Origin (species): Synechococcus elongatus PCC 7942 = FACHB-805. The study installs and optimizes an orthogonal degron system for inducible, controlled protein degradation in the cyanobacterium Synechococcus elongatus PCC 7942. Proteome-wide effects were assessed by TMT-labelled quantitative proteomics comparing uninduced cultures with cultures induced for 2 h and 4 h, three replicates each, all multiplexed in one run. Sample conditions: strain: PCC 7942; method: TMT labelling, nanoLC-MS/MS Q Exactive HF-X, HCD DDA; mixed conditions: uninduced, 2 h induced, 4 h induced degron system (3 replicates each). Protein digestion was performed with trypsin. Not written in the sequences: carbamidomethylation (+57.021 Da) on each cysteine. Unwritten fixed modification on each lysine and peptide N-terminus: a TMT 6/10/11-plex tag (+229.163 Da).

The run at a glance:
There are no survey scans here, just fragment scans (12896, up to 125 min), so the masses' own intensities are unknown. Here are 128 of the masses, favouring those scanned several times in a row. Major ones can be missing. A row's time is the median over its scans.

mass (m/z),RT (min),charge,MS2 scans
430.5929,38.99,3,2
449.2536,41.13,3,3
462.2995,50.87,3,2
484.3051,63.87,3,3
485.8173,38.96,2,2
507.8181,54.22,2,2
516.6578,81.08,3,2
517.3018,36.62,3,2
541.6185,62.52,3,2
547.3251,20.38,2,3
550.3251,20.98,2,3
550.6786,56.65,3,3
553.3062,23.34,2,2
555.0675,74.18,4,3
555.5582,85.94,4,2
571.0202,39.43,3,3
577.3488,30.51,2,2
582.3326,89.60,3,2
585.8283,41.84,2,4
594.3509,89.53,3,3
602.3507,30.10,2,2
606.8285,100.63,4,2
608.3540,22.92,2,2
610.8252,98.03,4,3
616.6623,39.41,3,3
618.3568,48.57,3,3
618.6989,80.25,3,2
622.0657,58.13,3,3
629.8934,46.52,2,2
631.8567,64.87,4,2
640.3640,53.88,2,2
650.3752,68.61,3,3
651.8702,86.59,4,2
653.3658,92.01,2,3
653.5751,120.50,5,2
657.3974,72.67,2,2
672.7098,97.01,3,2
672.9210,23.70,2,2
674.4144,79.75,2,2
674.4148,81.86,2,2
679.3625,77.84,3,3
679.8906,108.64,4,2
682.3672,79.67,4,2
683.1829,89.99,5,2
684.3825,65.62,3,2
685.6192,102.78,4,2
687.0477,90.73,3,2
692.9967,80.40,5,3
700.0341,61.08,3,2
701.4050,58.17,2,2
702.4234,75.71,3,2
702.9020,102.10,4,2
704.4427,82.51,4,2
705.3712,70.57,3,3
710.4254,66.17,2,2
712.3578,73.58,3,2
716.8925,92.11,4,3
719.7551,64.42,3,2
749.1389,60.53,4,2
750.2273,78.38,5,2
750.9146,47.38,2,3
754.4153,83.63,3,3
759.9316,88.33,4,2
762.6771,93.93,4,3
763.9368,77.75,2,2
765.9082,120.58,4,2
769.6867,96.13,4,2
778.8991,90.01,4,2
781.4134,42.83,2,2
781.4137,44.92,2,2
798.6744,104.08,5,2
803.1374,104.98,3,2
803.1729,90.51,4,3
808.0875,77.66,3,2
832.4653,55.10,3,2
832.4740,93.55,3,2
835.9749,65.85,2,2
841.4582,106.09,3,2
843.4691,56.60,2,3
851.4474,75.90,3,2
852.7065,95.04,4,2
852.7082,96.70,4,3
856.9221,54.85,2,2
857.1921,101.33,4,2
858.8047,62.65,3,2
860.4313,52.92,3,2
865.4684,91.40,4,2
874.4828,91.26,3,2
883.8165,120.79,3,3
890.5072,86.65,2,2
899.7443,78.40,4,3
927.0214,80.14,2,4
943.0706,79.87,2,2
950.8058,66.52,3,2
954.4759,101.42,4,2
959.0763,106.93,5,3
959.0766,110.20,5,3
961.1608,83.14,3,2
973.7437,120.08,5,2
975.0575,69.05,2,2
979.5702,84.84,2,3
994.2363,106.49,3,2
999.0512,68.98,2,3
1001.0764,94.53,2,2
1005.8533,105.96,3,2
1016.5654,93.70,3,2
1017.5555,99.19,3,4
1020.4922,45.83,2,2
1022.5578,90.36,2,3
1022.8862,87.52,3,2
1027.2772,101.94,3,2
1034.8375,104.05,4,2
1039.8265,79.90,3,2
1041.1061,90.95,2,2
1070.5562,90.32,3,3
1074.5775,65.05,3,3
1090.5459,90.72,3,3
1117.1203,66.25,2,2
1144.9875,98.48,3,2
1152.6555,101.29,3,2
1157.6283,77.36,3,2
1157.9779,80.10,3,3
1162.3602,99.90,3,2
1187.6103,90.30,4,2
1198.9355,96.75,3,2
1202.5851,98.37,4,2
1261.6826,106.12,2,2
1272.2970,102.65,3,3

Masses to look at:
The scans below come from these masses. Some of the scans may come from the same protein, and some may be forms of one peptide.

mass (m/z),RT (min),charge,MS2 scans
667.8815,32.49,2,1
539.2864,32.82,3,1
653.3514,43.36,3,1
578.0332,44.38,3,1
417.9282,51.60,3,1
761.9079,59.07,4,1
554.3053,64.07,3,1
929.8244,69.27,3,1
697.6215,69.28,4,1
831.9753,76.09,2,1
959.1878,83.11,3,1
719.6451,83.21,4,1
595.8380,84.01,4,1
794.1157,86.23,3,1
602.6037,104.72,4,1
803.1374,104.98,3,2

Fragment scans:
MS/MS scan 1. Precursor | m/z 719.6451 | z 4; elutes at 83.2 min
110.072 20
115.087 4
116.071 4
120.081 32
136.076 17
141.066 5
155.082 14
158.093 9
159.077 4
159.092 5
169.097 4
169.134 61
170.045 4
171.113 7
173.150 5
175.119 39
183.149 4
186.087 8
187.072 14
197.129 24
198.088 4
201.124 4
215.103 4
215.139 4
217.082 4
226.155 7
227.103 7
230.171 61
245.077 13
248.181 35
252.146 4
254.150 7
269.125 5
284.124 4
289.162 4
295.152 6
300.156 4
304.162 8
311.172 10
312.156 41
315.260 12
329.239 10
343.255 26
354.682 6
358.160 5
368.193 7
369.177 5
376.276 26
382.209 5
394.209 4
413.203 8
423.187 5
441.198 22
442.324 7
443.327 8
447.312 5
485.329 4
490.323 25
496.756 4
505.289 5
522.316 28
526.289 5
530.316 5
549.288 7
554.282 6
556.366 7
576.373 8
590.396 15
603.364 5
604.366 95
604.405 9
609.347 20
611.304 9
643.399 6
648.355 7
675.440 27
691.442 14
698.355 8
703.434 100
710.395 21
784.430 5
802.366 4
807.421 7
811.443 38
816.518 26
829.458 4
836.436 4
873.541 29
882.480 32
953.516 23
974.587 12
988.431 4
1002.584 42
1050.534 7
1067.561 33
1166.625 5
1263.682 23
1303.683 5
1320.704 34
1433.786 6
Best match: IFNVLGEPVDELGPVNAATTSPIHR, probability 99%
Protein: ATP synthase subunit beta (atpD, Q31KS4)
What each peak is: y1 (175.119), y4 (522.316), y5 (609.347), y6 (710.395), y7 (811.443), y8 (882.480), y9 (953.516), y10 (1067.561), y11 (1166.625), y12 (1263.682), y13 (1320.704), y14 (1433.786), b1 (343.255), b2 (490.323), b3 (604.366), b4 (703.434), b5 (816.518), b6 (873.541), b7 (1002.584), y1-NH3 (158.093), y2-NH3 (295.152), y4-NH3 (505.289), y10-NH3 (1050.534), y13-NH3 (1303.683), a1 (315.260), a3 (576.373), a4 (675.440), a7 (974.587), internal-GP (155.082), internal-GE-CO (159.077), internal-PV-CO (169.134), internal-LG (171.113), internal-NA (186.087), internal-GE (187.072), internal-PV (197.129), internal-VD (215.103), internal-DE-CO (217.082), internal-EP (227.103), internal-DE (245.077), internal-GPV (254.150), internal-GEP (284.124), internal-LGE (300.156), internal-PVN (311.172), internal-PVD (312.156), internal-DEL (358.160), internal-GPVN (368.193), internal-PVNA (382.209), internal-EPVD (441.198), internal-PVDEL (554.282), internal-PVDELG (611.304), imm(H) (110.072), imm(F) (120.081), intact tag (230.171)

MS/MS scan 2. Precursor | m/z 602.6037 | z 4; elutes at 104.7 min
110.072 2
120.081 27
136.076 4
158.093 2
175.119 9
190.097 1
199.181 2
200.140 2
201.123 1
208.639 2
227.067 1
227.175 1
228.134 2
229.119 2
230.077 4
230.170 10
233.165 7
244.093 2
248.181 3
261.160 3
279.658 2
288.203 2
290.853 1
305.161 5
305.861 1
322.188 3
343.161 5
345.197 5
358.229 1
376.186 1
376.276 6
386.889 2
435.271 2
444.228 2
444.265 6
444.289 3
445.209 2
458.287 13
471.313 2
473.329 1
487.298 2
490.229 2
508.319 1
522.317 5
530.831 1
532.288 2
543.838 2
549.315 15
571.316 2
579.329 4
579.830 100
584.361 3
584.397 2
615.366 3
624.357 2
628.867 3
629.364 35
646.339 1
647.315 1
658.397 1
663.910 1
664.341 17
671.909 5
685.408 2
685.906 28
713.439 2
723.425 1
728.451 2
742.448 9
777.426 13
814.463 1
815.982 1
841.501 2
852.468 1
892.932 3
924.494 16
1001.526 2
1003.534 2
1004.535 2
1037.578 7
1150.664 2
Best match: DVNKQDVLLFIDNIFR, probability 99%
Protein: ATP synthase subunit beta (atpD, Q31KS4)
What each peak is: y1 (175.119), y2 (322.188), y3 (435.271), y4 (549.315), y5 (664.341), y6 (777.426), y7 (924.494), y8 (1037.578), y9 (1150.664), b1 (345.197), b2 (444.265), b4++ (458.287), b5++ (522.317), b6++ (579.830), b7++ (629.364), b8++ (685.906), b9++ (742.448), b10++ (815.982), y1-NH3 (158.093), y2-NH3 (305.161), y4-NH3 (532.288), y5-NH3 (647.315), b6-NH3++ (571.316), internal-LL-CO (199.181), internal-NI-CO (200.140), internal-ID-CO (201.123), internal-LL (227.175), internal-NI (228.134), internal-ID (229.119), internal-DN (230.077), internal-LF-CO (233.165), internal-QD (244.093), internal-LF (261.160), internal-QDV (343.161), internal-FID (376.186), internal-FIDN (490.229), imm(F) (120.081), intact tag (230.170)

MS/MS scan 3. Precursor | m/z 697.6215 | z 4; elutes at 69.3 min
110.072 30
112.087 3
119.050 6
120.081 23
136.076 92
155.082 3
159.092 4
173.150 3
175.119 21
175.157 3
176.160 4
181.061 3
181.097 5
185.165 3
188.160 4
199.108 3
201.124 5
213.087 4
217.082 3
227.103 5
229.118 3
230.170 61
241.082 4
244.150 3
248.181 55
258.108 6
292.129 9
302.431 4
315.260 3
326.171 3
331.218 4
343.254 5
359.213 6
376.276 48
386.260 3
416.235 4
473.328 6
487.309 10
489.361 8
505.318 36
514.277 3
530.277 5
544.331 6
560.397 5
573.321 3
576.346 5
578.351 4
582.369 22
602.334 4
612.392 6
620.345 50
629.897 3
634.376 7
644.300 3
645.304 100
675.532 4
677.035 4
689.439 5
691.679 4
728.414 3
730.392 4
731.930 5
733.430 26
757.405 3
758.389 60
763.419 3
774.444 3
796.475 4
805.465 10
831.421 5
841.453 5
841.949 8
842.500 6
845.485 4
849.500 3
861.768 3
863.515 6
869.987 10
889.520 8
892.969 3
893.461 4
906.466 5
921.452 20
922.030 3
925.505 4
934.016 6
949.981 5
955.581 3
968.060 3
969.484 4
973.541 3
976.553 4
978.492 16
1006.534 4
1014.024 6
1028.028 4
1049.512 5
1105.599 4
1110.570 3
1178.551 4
Best match: EGNDLYQEFKESGVIDEK, probability 99%
Protein: ATP synthase subunit beta (atpD, Q31KS4)
What each peak is: y1 (376.276), y2 (505.318), y3 (620.345), y4 (733.430), y6 (889.520), y7 (976.553), y8 (1105.599), y9++ (731.930), y10++ (805.465), y11++ (869.987), y12++ (934.016), b1 (359.213), b2 (416.235), b3 (530.277), b4 (645.304), b5 (758.389), b6 (921.452), b7 (1049.512), b8 (1178.551), b10++ (841.949), b11++ (906.466), b12++ (949.981), b13++ (978.492), b14++ (1028.028), y2-H2O (487.309), y3-H2O (602.334), y12-NH3++ (925.505), y13-H2O++ (1006.534), b13-H2O++ (969.484), a1 (331.218), a5 (730.392), a6 (893.461), internal-DL-CO (201.124), internal-ES (217.082), internal-DL (229.118), internal-QE (258.108), internal-YQ (292.129), internal-EFK (634.376), internal-EFKE (763.419), imm(F) (120.081), imm(Y) (136.076), intact tag (230.170)

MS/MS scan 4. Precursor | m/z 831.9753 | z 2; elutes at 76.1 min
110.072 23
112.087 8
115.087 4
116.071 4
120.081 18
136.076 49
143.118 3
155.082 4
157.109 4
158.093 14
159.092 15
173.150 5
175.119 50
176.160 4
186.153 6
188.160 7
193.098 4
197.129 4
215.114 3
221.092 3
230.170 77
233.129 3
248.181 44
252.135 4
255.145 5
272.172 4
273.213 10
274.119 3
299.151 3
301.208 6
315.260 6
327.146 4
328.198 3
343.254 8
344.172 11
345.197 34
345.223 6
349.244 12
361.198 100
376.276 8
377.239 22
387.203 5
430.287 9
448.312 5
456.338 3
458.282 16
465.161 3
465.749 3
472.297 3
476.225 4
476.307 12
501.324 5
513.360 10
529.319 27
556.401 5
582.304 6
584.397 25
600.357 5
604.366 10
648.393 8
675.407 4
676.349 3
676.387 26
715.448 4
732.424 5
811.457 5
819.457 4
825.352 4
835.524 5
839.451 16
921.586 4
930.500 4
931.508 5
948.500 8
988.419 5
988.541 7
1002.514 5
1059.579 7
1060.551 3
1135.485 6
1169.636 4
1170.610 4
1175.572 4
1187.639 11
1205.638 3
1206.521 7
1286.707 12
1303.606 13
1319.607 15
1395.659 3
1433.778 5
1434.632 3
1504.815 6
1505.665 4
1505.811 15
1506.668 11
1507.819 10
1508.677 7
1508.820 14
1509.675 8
Best match: FVQAGSEVSALLGR, probability 99%
Protein: ATP synthase subunit beta (atpD, Q31KS4)
What each peak is: y1 (175.119), y3 (345.223), y7 (715.448), y10 (988.541), y11 (1059.579), y12 (1187.639), y13 (1286.707), b1 (377.239), b2 (476.307), b3 (604.366), b4 (675.407), b5 (732.424), b6 (819.457), b7 (948.500), b10 (1205.638), y1-H2O (157.109), y1-NH3 (158.093), y2-NH3 (215.114), y3-NH3 (328.198), y12-H2O (1169.636), y12-NH3 (1170.610), a1 (349.244), a2 (448.312), imm(R-NH3) (112.087), imm(F) (120.081), intact tag (230.170)

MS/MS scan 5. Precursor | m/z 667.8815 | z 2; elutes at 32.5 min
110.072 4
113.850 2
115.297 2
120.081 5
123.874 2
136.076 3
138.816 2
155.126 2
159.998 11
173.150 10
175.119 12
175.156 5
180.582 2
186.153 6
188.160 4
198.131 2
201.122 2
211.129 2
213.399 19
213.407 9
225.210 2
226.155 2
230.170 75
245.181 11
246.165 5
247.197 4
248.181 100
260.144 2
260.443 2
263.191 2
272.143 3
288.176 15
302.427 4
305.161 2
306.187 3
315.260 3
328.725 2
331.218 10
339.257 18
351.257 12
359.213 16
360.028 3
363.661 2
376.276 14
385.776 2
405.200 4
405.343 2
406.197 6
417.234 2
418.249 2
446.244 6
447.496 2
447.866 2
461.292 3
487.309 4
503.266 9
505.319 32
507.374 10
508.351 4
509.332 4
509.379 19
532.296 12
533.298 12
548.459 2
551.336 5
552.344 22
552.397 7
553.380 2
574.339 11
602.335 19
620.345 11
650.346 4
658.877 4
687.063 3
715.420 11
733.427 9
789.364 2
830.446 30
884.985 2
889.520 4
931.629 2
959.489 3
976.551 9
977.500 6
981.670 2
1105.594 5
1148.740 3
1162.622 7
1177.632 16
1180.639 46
Against scan 3, this peptide measures about 1452.71 Da lighter. The peaks in common include that scan's b1, y1, y2, y3, y4, y6 and y7.
Best match: ESGVIDEK, probability 99%
Protein: ATP synthase subunit beta (atpD, Q31KS4)
What each peak is: y1 (376.276), y2 (505.319), y3 (620.345), y4 (733.427), y6 (889.520), y7 (976.551), b1 (359.213), b2 (446.244), b3 (503.266), b4 (602.335), b5 (715.420), b6 (830.446), b7 (959.489), y2-H2O (487.309), a1 (331.218), a2 (418.249), a4 (574.339), precursor-H2O++ (658.877), intact tag (230.170)

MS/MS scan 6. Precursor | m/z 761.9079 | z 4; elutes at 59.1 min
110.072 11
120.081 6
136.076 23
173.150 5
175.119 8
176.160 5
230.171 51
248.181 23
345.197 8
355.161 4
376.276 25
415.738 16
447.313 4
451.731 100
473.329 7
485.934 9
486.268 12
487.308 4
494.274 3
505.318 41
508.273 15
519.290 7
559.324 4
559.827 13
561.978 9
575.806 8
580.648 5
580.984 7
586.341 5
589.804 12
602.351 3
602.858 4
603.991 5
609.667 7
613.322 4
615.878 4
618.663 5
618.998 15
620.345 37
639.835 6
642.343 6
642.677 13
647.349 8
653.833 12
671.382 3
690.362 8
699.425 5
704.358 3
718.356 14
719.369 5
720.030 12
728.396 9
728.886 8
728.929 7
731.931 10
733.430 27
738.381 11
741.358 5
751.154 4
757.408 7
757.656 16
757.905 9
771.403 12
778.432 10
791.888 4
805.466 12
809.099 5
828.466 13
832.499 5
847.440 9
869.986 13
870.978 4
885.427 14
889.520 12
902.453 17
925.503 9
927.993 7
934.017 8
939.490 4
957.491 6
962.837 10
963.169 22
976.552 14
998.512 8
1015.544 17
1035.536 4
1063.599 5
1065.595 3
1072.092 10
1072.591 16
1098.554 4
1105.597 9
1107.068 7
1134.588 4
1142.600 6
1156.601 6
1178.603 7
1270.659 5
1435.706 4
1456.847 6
Against scan 3, the neutral mass is about 257.15 Da heavier. Shared peaks include scan 3's y4, y6, y7, y8, y9++, y10++, y11++ and y12++. Moved by the same mass, divided by the ion's charge: scan 3's b4 to 902.453 (b6 here), b5 to 1015.544 (b7 here), b6 to 1178.603 (b8 here), b8 to 1435.706 (b10 here), b13++ to 1107.068 (b15++ here).
Best match: TREGNDLYQEFKESGVIDEK, probability 99%
Protein: ATP synthase subunit beta (atpD, Q31KS4)
What each peak is: y1 (376.276), y2 (505.318), y3 (620.345), y4 (733.430), y5 (832.499), y6 (889.520), y7 (976.552), y8 (1105.597), y9++ (731.931), y10++ (805.466), y11++ (869.986), y12++ (934.017), y14++ (1072.092), b6 (902.453), b6++ (451.731), b7 (1015.544), b7++ (508.273), b8 (1178.603), b8++ (589.804), b9++ (653.833), b10 (1435.706), b10++ (718.356), b11++ (791.888), b12+++ (647.349), b13+++ (690.362), b14+++ (719.369), b15++ (1107.068), b15+++ (738.381), b16++ (1156.601), b16+++ (771.403), b17+++ (809.099), b18++ (1270.659), b18+++ (847.440), y2-H2O (487.308), y12-NH3++ (925.503), b6-NH3 (885.427), b7-NH3 (998.512), b15-NH3++ (1098.554), precursor-H2O++++ (757.408), precursor-NH3++++ (757.656), imm(F) (120.081), imm(Y) (136.076), intact tag (230.171), precursor-NH3++++ isotope (757.905), y14++ isotope (1072.591)

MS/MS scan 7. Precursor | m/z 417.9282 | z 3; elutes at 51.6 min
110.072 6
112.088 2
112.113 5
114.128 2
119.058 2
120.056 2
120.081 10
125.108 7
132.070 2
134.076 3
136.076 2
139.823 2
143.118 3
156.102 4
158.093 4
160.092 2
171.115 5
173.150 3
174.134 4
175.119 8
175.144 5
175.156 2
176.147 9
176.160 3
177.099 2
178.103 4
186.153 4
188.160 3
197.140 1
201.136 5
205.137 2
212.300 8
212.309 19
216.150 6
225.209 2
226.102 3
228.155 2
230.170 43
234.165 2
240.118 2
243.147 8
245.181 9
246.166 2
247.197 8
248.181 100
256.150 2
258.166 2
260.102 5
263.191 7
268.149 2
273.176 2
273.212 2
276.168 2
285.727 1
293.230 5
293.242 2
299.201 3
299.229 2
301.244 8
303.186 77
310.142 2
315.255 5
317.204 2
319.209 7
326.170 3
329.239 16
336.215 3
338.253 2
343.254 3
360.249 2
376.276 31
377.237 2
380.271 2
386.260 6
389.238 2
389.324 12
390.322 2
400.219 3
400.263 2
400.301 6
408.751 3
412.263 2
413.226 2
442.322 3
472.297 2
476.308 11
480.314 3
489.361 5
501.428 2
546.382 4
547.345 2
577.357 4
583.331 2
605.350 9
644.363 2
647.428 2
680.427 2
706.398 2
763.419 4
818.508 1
Best match: VFETGIK, probability 99%
Protein: ATP synthase subunit beta (atpD, Q31KS4)
What each peak is: y1 (376.276), y2 (489.361), y2++ (245.181), y3 (546.382), y4 (647.428), b1 (329.239), b2 (476.308), b3 (605.350), b4 (706.398), b5 (763.419), a1 (301.244), a3 (577.357), imm(F) (120.081), intact tag (230.170)

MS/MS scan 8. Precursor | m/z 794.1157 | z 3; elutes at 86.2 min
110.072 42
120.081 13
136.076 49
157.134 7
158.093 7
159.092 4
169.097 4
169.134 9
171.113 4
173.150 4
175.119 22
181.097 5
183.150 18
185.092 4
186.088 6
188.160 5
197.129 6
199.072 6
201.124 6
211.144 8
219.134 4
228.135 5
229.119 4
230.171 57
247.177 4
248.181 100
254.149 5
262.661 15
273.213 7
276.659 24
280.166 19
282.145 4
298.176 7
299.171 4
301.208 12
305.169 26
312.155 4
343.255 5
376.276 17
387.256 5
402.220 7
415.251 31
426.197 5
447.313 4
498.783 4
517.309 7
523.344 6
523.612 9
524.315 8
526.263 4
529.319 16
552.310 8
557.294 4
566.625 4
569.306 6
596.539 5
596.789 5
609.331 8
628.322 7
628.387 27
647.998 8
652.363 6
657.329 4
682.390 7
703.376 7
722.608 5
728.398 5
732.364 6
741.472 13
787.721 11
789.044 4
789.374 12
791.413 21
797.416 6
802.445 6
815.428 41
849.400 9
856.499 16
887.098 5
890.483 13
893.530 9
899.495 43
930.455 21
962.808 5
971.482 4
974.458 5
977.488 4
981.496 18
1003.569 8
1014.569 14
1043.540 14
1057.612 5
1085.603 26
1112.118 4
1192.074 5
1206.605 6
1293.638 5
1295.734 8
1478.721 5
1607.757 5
Best match: GLEVIDTGAPISVPVGEATLGR, probability 98%
Protein: ATP synthase subunit beta (atpD, Q31KS4)
What each peak is: y1 (175.119), y5 (517.309), y7 (703.376), y8 (802.445), y9 (899.495), b3 (529.319), b4 (628.387), b5 (741.472), b6 (856.499), b8 (1014.569), b9 (1085.603), b11 (1295.734), y1-NH3 (158.093), a9 (1057.612), intact tag (230.171)

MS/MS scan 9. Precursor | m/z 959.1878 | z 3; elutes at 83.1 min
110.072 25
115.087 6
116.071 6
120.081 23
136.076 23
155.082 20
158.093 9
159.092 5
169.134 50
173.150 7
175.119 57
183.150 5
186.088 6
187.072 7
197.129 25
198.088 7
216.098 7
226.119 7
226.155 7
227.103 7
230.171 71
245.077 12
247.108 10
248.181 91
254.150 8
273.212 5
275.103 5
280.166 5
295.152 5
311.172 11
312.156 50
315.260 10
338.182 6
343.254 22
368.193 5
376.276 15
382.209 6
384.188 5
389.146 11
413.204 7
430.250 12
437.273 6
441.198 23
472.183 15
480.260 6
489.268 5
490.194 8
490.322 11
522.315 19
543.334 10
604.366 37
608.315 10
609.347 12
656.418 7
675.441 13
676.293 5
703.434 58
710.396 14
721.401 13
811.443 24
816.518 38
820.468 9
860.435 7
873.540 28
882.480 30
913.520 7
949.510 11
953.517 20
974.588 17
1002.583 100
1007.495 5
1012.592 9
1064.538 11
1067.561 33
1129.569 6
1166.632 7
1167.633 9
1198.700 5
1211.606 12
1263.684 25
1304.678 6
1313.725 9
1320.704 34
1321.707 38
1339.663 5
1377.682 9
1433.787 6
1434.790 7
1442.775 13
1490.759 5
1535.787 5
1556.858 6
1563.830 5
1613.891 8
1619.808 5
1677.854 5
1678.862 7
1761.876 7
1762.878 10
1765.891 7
The same neutral mass as scan 1, at another charge and at about the same time. The peaks in common include scan 1's y7, y8, y9, y10, y11, y12, y13 and y14.
Best match: IFNVLGEPVDELGPVNAATTSPIHR, probability 99%
Protein: ATP synthase subunit beta (atpD, Q31KS4)
What each peak is: y1 (175.119), y4 (522.315), y5 (609.347), y6 (710.396), y7 (811.443), y8 (882.480), y9 (953.517), y10 (1067.561), y11 (1166.632), y12 (1263.684), y13 (1320.704), y14 (1433.787), y16 (1677.854), b1 (343.254), b2 (490.322), b3 (604.366), b4 (703.434), b5 (816.518), b6 (873.540), b7 (1002.583), b9 (1198.700), b10 (1313.725), b11 (1442.775), y1-NH3 (158.093), y2-NH3 (295.152), a1 (315.260), a4 (675.441), a7 (974.588), internal-GP (155.082), internal-PV-CO (169.134), internal-NA (186.088), internal-GE (187.072), internal-PV (197.129), internal-EP (227.103), internal-DE (245.077), internal-GPV (254.150), internal-PVN (311.172), internal-PVD (312.156), internal-GPVN (368.193), internal-PVNA (382.209), internal-EPVD (441.198), imm(H) (110.072), imm(F) (120.081), intact tag (230.171), y11 isotope (1167.633), y13 isotope (1321.707), y14 isotope (1434.790), y16 isotope (1678.862)

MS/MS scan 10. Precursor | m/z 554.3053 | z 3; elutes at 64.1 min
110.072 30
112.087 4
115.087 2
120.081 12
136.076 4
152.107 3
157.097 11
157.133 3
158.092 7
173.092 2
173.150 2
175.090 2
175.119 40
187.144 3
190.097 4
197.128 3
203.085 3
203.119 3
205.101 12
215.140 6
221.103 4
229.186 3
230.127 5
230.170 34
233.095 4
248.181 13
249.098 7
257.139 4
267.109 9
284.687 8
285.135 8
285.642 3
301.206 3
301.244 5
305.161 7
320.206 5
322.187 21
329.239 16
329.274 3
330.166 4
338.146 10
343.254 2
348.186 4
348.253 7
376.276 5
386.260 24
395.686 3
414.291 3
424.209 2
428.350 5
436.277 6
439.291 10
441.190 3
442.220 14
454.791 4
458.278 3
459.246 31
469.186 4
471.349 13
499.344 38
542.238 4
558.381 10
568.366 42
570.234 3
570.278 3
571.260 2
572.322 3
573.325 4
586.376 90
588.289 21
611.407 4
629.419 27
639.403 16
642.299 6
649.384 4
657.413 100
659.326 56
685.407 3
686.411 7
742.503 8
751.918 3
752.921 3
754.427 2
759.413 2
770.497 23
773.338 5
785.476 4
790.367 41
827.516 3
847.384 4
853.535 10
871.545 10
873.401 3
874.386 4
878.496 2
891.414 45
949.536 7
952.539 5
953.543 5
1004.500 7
Best match: VGLSALTMAEHFR, probability 99%
Protein: ATP synthase subunit beta (atpD, Q31KS4)
What each peak is: y1 (175.119), y2 (322.187), y3 (459.246), y3++ (230.127), y4 (588.289), y5 (659.326), y5++ (330.166), y6 (790.367), y6++ (395.686), y7 (891.414), y8 (1004.500), b1 (329.239), b2 (386.260), b3 (499.344), b4 (586.376), b5 (657.413), b6 (770.497), b7 (871.545), y1-NH3 (158.092), y2-NH3 (305.161), y3-NH3 (442.220), y4-H2O (570.278), y4-NH3 (571.260), y4-H2O++ (285.642), y5-NH3 (642.299), y6-NH3 (773.338), y7-H2O (873.401), y7-NH3 (874.386), b4-H2O (568.366), b5-H2O (639.403), b7-H2O (853.535), a1 (301.244), a3 (471.349), a4 (558.381), a5 (629.419), a6 (742.503), internal-MA-CO (175.090), internal-LT-CO (187.144), internal-LT-H2O (197.128), internal-MA (203.085), internal-TM-CO (205.101), internal-LT (215.140), internal-TM (233.095), internal-EH-H2O (249.098), internal-HF-CO (257.139), internal-EH (267.109), internal-HF (285.135), internal-AEH (338.146), internal-MAEH (469.186), imm(H) (110.072), imm(R-NH3) (112.087), imm(F) (120.081), intact tag (230.170)

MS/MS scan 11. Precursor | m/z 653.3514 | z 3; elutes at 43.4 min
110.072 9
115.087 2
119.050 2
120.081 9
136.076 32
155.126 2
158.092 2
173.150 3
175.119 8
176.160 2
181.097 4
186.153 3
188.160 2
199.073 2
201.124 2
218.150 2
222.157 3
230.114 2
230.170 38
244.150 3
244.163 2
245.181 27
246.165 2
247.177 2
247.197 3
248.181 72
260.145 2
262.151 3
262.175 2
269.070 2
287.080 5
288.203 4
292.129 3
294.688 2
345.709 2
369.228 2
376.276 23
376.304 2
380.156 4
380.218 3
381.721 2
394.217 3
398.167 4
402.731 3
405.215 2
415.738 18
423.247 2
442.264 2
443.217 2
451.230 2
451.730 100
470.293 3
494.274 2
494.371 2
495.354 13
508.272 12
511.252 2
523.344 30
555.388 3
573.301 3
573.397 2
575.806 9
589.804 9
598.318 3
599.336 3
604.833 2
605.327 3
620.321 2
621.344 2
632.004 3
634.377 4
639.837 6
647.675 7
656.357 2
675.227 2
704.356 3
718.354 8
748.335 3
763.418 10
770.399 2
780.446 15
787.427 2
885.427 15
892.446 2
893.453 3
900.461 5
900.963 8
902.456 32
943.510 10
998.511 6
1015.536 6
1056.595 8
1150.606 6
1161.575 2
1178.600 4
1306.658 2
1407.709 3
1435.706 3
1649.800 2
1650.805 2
Relative to scan 6, the neutral mass is about 1086.57 Da lighter. Shared peaks include scan 6's b6++, b7, b7++, b8, b8++, b10, b10++ and y1. Shifted by that mass, divided by the ion's charge: scan 6's y10++ to 262.175 (y2++ here).
Best match: TREGNDLYQEFK, probability 99%
Protein: ATP synthase subunit beta (atpD, Q31KS4)
What each peak is: y1 (376.276), y2 (523.344), y2++ (262.175), y4 (780.446), y5 (943.510), y6 (1056.595), b2++ (244.163), b5 (787.427), b5++ (394.217), b6 (902.456), b6++ (451.730), b7 (1015.536), b7++ (508.272), b8 (1178.600), b8++ (589.804), b9 (1306.658), b10 (1435.706), b10++ (718.354), y3-H2O (634.377), y4-NH3 (763.418), y4-H2O++ (381.721), b2-NH3 (470.293), b3-NH3 (599.336), b4-NH3 (656.357), b5-NH3 (770.399), b6-NH3 (885.427), b6-NH3++ (443.217), b7-NH3 (998.511), b8-NH3 (1161.575), a8 (1150.606), a10 (1407.709), precursor-NH3+++ (647.675), internal-YQ (292.129), internal-LYQ (405.215), imm(F) (120.081), imm(Y) (136.076), intact tag (230.170)

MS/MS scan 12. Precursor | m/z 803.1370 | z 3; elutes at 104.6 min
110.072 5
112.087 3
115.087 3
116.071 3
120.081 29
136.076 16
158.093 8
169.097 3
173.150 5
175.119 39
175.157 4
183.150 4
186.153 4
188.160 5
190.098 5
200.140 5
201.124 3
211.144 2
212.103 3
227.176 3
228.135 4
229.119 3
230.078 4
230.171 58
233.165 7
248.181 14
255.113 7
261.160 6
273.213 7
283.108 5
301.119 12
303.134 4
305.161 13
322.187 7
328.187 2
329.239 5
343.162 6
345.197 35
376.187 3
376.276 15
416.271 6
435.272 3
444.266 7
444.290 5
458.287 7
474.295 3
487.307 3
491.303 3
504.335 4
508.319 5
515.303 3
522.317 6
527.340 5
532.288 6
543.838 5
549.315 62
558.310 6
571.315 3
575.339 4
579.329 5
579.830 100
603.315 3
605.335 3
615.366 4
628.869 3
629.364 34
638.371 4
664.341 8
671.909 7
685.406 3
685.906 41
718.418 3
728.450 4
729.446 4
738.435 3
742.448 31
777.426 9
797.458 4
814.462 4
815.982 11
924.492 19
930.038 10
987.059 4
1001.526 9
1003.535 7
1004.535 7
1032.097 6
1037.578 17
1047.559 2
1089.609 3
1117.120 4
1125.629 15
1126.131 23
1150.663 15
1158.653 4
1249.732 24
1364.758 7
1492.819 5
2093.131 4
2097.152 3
Same neutral mass as scan 2, in a different charge state and at about the same time. Recurring here: that scan's y2, y3, y4, y5, y6, y7, y8 and y9.
Best match: DVNKQDVLLFIDNIFR, probability 90%
Protein: ATP synthase subunit beta (atpD, Q31KS4)
What each peak is: y1 (175.119), y2 (322.187), y3 (435.272), y4 (549.315), y5 (664.341), y6 (777.426), y7 (924.492), y8 (1037.578), y9 (1150.663), y10 (1249.732), y11 (1364.758), y12 (1492.819), y15++ (1032.097), b1 (345.197), b2 (444.266), b3 (558.310), b4++ (458.287), b5++ (522.317), b6 (1158.653), b6++ (579.830), b7++ (629.364), b8++ (685.906), b9++ (742.448), b10++ (815.982), b12++ (930.038), b13++ (987.059), y1-NH3 (158.093), y2-NH3 (305.161), y4-NH3 (532.288), b6-NH3++ (571.315), a2 (416.271), precursor-NH3+++ (797.458), internal-NI-CO (200.140), internal-ID-CO (201.124), internal-LL (227.176), internal-NI (228.135), internal-ID (229.119), internal-DN (230.078), internal-LF-CO (233.165), internal-LF (261.160), internal-DVL (328.187), internal-QDV (343.162), internal-FID (376.187), imm(R-NH3) (112.087), imm(F) (120.081), intact tag (230.171)

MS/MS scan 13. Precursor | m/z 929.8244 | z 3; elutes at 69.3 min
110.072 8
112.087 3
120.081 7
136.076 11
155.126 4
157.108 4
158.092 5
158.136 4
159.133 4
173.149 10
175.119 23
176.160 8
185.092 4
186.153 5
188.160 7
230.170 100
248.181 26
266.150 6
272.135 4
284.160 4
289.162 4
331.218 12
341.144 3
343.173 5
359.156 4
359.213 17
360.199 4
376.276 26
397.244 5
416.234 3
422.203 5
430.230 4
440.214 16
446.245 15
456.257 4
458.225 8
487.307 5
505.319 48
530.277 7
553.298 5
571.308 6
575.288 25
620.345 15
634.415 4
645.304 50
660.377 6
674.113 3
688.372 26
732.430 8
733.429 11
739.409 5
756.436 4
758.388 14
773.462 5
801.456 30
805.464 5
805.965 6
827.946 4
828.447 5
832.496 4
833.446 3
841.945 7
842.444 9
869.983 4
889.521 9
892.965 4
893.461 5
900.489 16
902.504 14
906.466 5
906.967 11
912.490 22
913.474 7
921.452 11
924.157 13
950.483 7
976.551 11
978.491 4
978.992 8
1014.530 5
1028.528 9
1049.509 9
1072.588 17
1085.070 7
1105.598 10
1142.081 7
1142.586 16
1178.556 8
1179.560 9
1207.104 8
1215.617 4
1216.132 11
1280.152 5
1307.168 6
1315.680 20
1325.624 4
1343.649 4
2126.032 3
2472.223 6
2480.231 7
The same neutral mass as scan 3, in a different charge state and at about the same time. Shared peaks include scan 3's y2, y3, y4, y6, y7, y8, y10++ and y11++.
Best match: EGNDLYQEFKESGVIDEK, probability 99%
Protein: ATP synthase subunit beta (atpD, Q31KS4)
What each peak is: y1 (376.276), y2 (505.319), y3 (620.345), y4 (733.429), y5 (832.496), y6 (889.521), y7 (976.551), y8 (1105.598), y8++ (553.298), y10++ (805.464), y11++ (869.983), b1 (359.213), b2 (416.234), b3 (530.277), b4 (645.304), b5 (758.388), b6 (921.452), b7 (1049.509), b8 (1178.556), b9 (1325.624), b10++ (841.945), b11++ (906.466), b13++ (978.491), b16++ (1142.081), y2-H2O (487.307), a1 (331.218), a6 (893.461), precursor-NH3+++ (924.157), imm(F) (120.081), imm(Y) (136.076), intact tag (230.170), y10++ isotope (805.965), b10++ isotope (842.444), b13++ isotope (978.992), b16++ isotope (1142.586), b8 isotope (1179.560)

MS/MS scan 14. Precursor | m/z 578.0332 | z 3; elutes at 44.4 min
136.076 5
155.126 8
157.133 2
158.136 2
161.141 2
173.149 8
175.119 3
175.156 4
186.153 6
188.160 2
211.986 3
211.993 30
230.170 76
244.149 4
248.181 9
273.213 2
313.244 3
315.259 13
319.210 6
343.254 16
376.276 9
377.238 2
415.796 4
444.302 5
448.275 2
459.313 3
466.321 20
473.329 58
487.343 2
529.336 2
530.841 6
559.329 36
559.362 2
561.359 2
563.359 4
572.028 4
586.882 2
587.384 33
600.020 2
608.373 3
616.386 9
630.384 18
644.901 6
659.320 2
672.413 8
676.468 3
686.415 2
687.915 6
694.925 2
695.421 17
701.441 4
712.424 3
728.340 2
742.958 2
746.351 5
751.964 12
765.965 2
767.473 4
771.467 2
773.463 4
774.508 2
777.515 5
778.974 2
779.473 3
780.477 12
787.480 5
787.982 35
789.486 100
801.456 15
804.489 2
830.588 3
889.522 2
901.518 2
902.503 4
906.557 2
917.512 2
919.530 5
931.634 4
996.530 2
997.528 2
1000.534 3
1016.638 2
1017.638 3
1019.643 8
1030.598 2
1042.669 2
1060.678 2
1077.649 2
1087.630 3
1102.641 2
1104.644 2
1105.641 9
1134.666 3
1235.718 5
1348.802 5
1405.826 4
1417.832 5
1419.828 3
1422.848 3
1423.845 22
Best match: LTDLETKPK, probability 99%
Protein: ATP synthase subunit beta (atpD, Q31KS4)
What each peak is: y1 (376.276), y2 (473.329), y3 (830.588), y3++ (415.796), y4 (931.634), y4++ (466.321), y5 (1060.678), y5++ (530.841), y6++ (587.384), y7++ (644.901), y8++ (695.421), b1 (343.254), b2 (444.302), b3 (559.329), b4 (672.413), b5 (801.456), b6 (902.503), b7++ (630.384), y5-H2O (1042.669), y8-H2O++ (686.415), a1 (315.259), a5 (773.463), precursor-H2O+++ (572.028), internal-LETK (701.441), intact tag (230.170)

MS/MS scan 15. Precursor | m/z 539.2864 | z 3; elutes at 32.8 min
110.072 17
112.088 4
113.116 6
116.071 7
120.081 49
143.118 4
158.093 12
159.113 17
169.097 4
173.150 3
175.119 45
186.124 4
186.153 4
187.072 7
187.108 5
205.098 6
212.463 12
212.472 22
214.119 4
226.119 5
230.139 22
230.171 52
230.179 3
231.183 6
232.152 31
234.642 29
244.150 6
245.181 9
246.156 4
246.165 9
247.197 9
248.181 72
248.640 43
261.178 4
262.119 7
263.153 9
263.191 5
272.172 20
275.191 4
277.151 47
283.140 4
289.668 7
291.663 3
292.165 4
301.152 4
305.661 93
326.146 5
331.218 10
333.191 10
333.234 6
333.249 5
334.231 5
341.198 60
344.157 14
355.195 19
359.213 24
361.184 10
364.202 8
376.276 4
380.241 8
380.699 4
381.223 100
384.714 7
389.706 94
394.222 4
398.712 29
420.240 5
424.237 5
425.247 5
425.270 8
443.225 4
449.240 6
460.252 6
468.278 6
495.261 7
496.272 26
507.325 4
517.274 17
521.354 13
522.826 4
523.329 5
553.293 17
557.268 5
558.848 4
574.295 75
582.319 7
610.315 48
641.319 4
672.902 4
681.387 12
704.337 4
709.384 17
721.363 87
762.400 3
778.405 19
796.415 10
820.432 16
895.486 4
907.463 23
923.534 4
Best match: EHGGVSVFGGVGER, probability 99%
Protein: ATP synthase subunit beta (atpD, Q31KS4)
What each peak is: y1 (175.119), y3 (361.184), y4 (460.252), y5 (517.274), y6 (574.295), y7 (721.363), y8 (820.432), y9 (907.463), b1 (359.213), b2 (496.272), b2++ (248.640), b3 (553.293), b3++ (277.151), b4 (610.315), b4++ (305.661), b5 (709.384), b5++ (355.195), b6 (796.415), b6++ (398.712), b7 (895.486), y1-NH3 (158.093), y3-NH3 (344.157), y4-NH3 (443.225), y6-NH3 (557.268), y7-NH3 (704.337), y10-NH3++ (495.261), b6-H2O (778.405), b6-H2O++ (389.706), a1 (331.218), a2 (468.278), a4 (582.319), a5 (681.387), internal-VS-CO (159.113), internal-VS-H2O (169.097), internal-GE (187.072), internal-VS (187.108), internal-FG (205.098), internal-GGV (214.119), internal-FGG (262.119), internal-GGVS (301.152), imm(H) (110.072), imm(R-NH3) (112.088), imm(F) (120.081), intact tag (230.171)

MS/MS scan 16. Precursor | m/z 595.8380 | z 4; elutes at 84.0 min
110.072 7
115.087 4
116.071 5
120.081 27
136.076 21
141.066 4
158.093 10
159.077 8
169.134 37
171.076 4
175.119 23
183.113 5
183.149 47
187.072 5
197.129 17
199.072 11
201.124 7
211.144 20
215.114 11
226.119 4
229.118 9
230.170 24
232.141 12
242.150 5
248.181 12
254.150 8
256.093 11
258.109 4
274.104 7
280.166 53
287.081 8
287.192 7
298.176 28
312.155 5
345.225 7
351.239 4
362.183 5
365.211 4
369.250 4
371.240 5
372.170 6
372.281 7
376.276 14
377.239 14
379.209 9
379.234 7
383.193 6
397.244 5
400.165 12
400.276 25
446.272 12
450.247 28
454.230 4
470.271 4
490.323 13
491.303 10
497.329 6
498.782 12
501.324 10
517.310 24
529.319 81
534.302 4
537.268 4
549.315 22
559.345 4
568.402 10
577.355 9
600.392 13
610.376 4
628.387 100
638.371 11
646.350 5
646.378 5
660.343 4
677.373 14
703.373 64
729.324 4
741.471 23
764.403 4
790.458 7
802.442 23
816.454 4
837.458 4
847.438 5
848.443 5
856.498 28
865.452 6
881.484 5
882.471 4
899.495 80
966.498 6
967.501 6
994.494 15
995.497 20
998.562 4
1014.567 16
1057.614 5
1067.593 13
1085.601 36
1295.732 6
Same neutral mass as scan 8, in a different charge state, but 2 min earlier. Shared peaks include scan 8's b8, b9, b11, y1, y5, y7, y8 and y9.
Best match: GLEVIDTGAPISVPVGEATLGR, probability 99%
Protein: ATP synthase subunit beta (atpD, Q31KS4)
What each peak is: y1 (175.119), y2 (232.141), y3 (345.225), y4 (446.272), y5 (517.310), y6 (646.350), y7 (703.373), y8 (802.442), y9 (899.495), y9++ (450.247), y10 (998.562), b1 (287.192), b2 (400.276), b3 (529.319), b4 (628.387), b5 (741.471), b6 (856.498), b8 (1014.567), b9 (1085.601), b11 (1295.732), y1-NH3 (158.093), y2-NH3 (215.114), y9-H2O (881.484), y9-NH3 (882.471), y11-H2O++ (534.302), b4-H2O (610.376), b9-H2O (1067.593), a2 (372.281), a3 (501.324), a4 (600.392), a9 (1057.614), internal-TG-H2O (141.066), internal-TG (159.077), internal-VP-CO (169.134), internal-IS-H2O (183.113), internal-PI-CO (183.149), internal-GE (187.072), internal-VP (197.129), internal-IS (201.124), internal-PI (211.144), internal-GAP (226.119), internal-EV (229.118), internal-PVG (254.150), internal-DTG-H2O (256.093), internal-GEA (258.109), internal-DTG (274.104), internal-PIS-H2O (280.166), internal-PIS (298.176), internal-PVGE (383.193), internal-PISV (397.244), internal-PVGEA (454.230), intact tag (230.170)

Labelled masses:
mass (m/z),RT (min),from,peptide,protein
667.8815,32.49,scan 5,ESGVIDEK,atpD
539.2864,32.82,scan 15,EHGGVSVFGGVGER,atpD
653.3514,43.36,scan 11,TREGNDLYQEFK,atpD
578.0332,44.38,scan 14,LTDLETKPK,atpD
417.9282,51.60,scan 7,VFETGIK,atpD
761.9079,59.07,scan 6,TREGNDLYQEFKESGVIDEK,atpD
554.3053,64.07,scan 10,VGLSALTMAEHFR,atpD
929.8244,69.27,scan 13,EGNDLYQEFKESGVIDEK,atpD
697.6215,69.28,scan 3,EGNDLYQEFKESGVIDEK,atpD
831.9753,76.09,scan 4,FVQAGSEVSALLGR,atpD
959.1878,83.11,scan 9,IFNVLGEPVDELGPVNAATTSPIHR,atpD
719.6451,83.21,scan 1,IFNVLGEPVDELGPVNAATTSPIHR,atpD
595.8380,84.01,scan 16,GLEVIDTGAPISVPVGEATLGR,atpD
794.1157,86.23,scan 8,GLEVIDTGAPISVPVGEATLGR,atpD
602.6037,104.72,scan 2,DVNKQDVLLFIDNIFR,atpD
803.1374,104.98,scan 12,DVNKQDVLLFIDNIFR,atpD

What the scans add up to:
- Scans 1, 2, 3, 4, 5, 6, 7, 8, 9, 10, 11, 12, 13, 14, 15 and 16: 12 peptides of ATP synthase subunit beta (atpD, Q31KS4). These scans cover residues 78-124, 129-144, 182-215 and 239-281 of its 484 residues.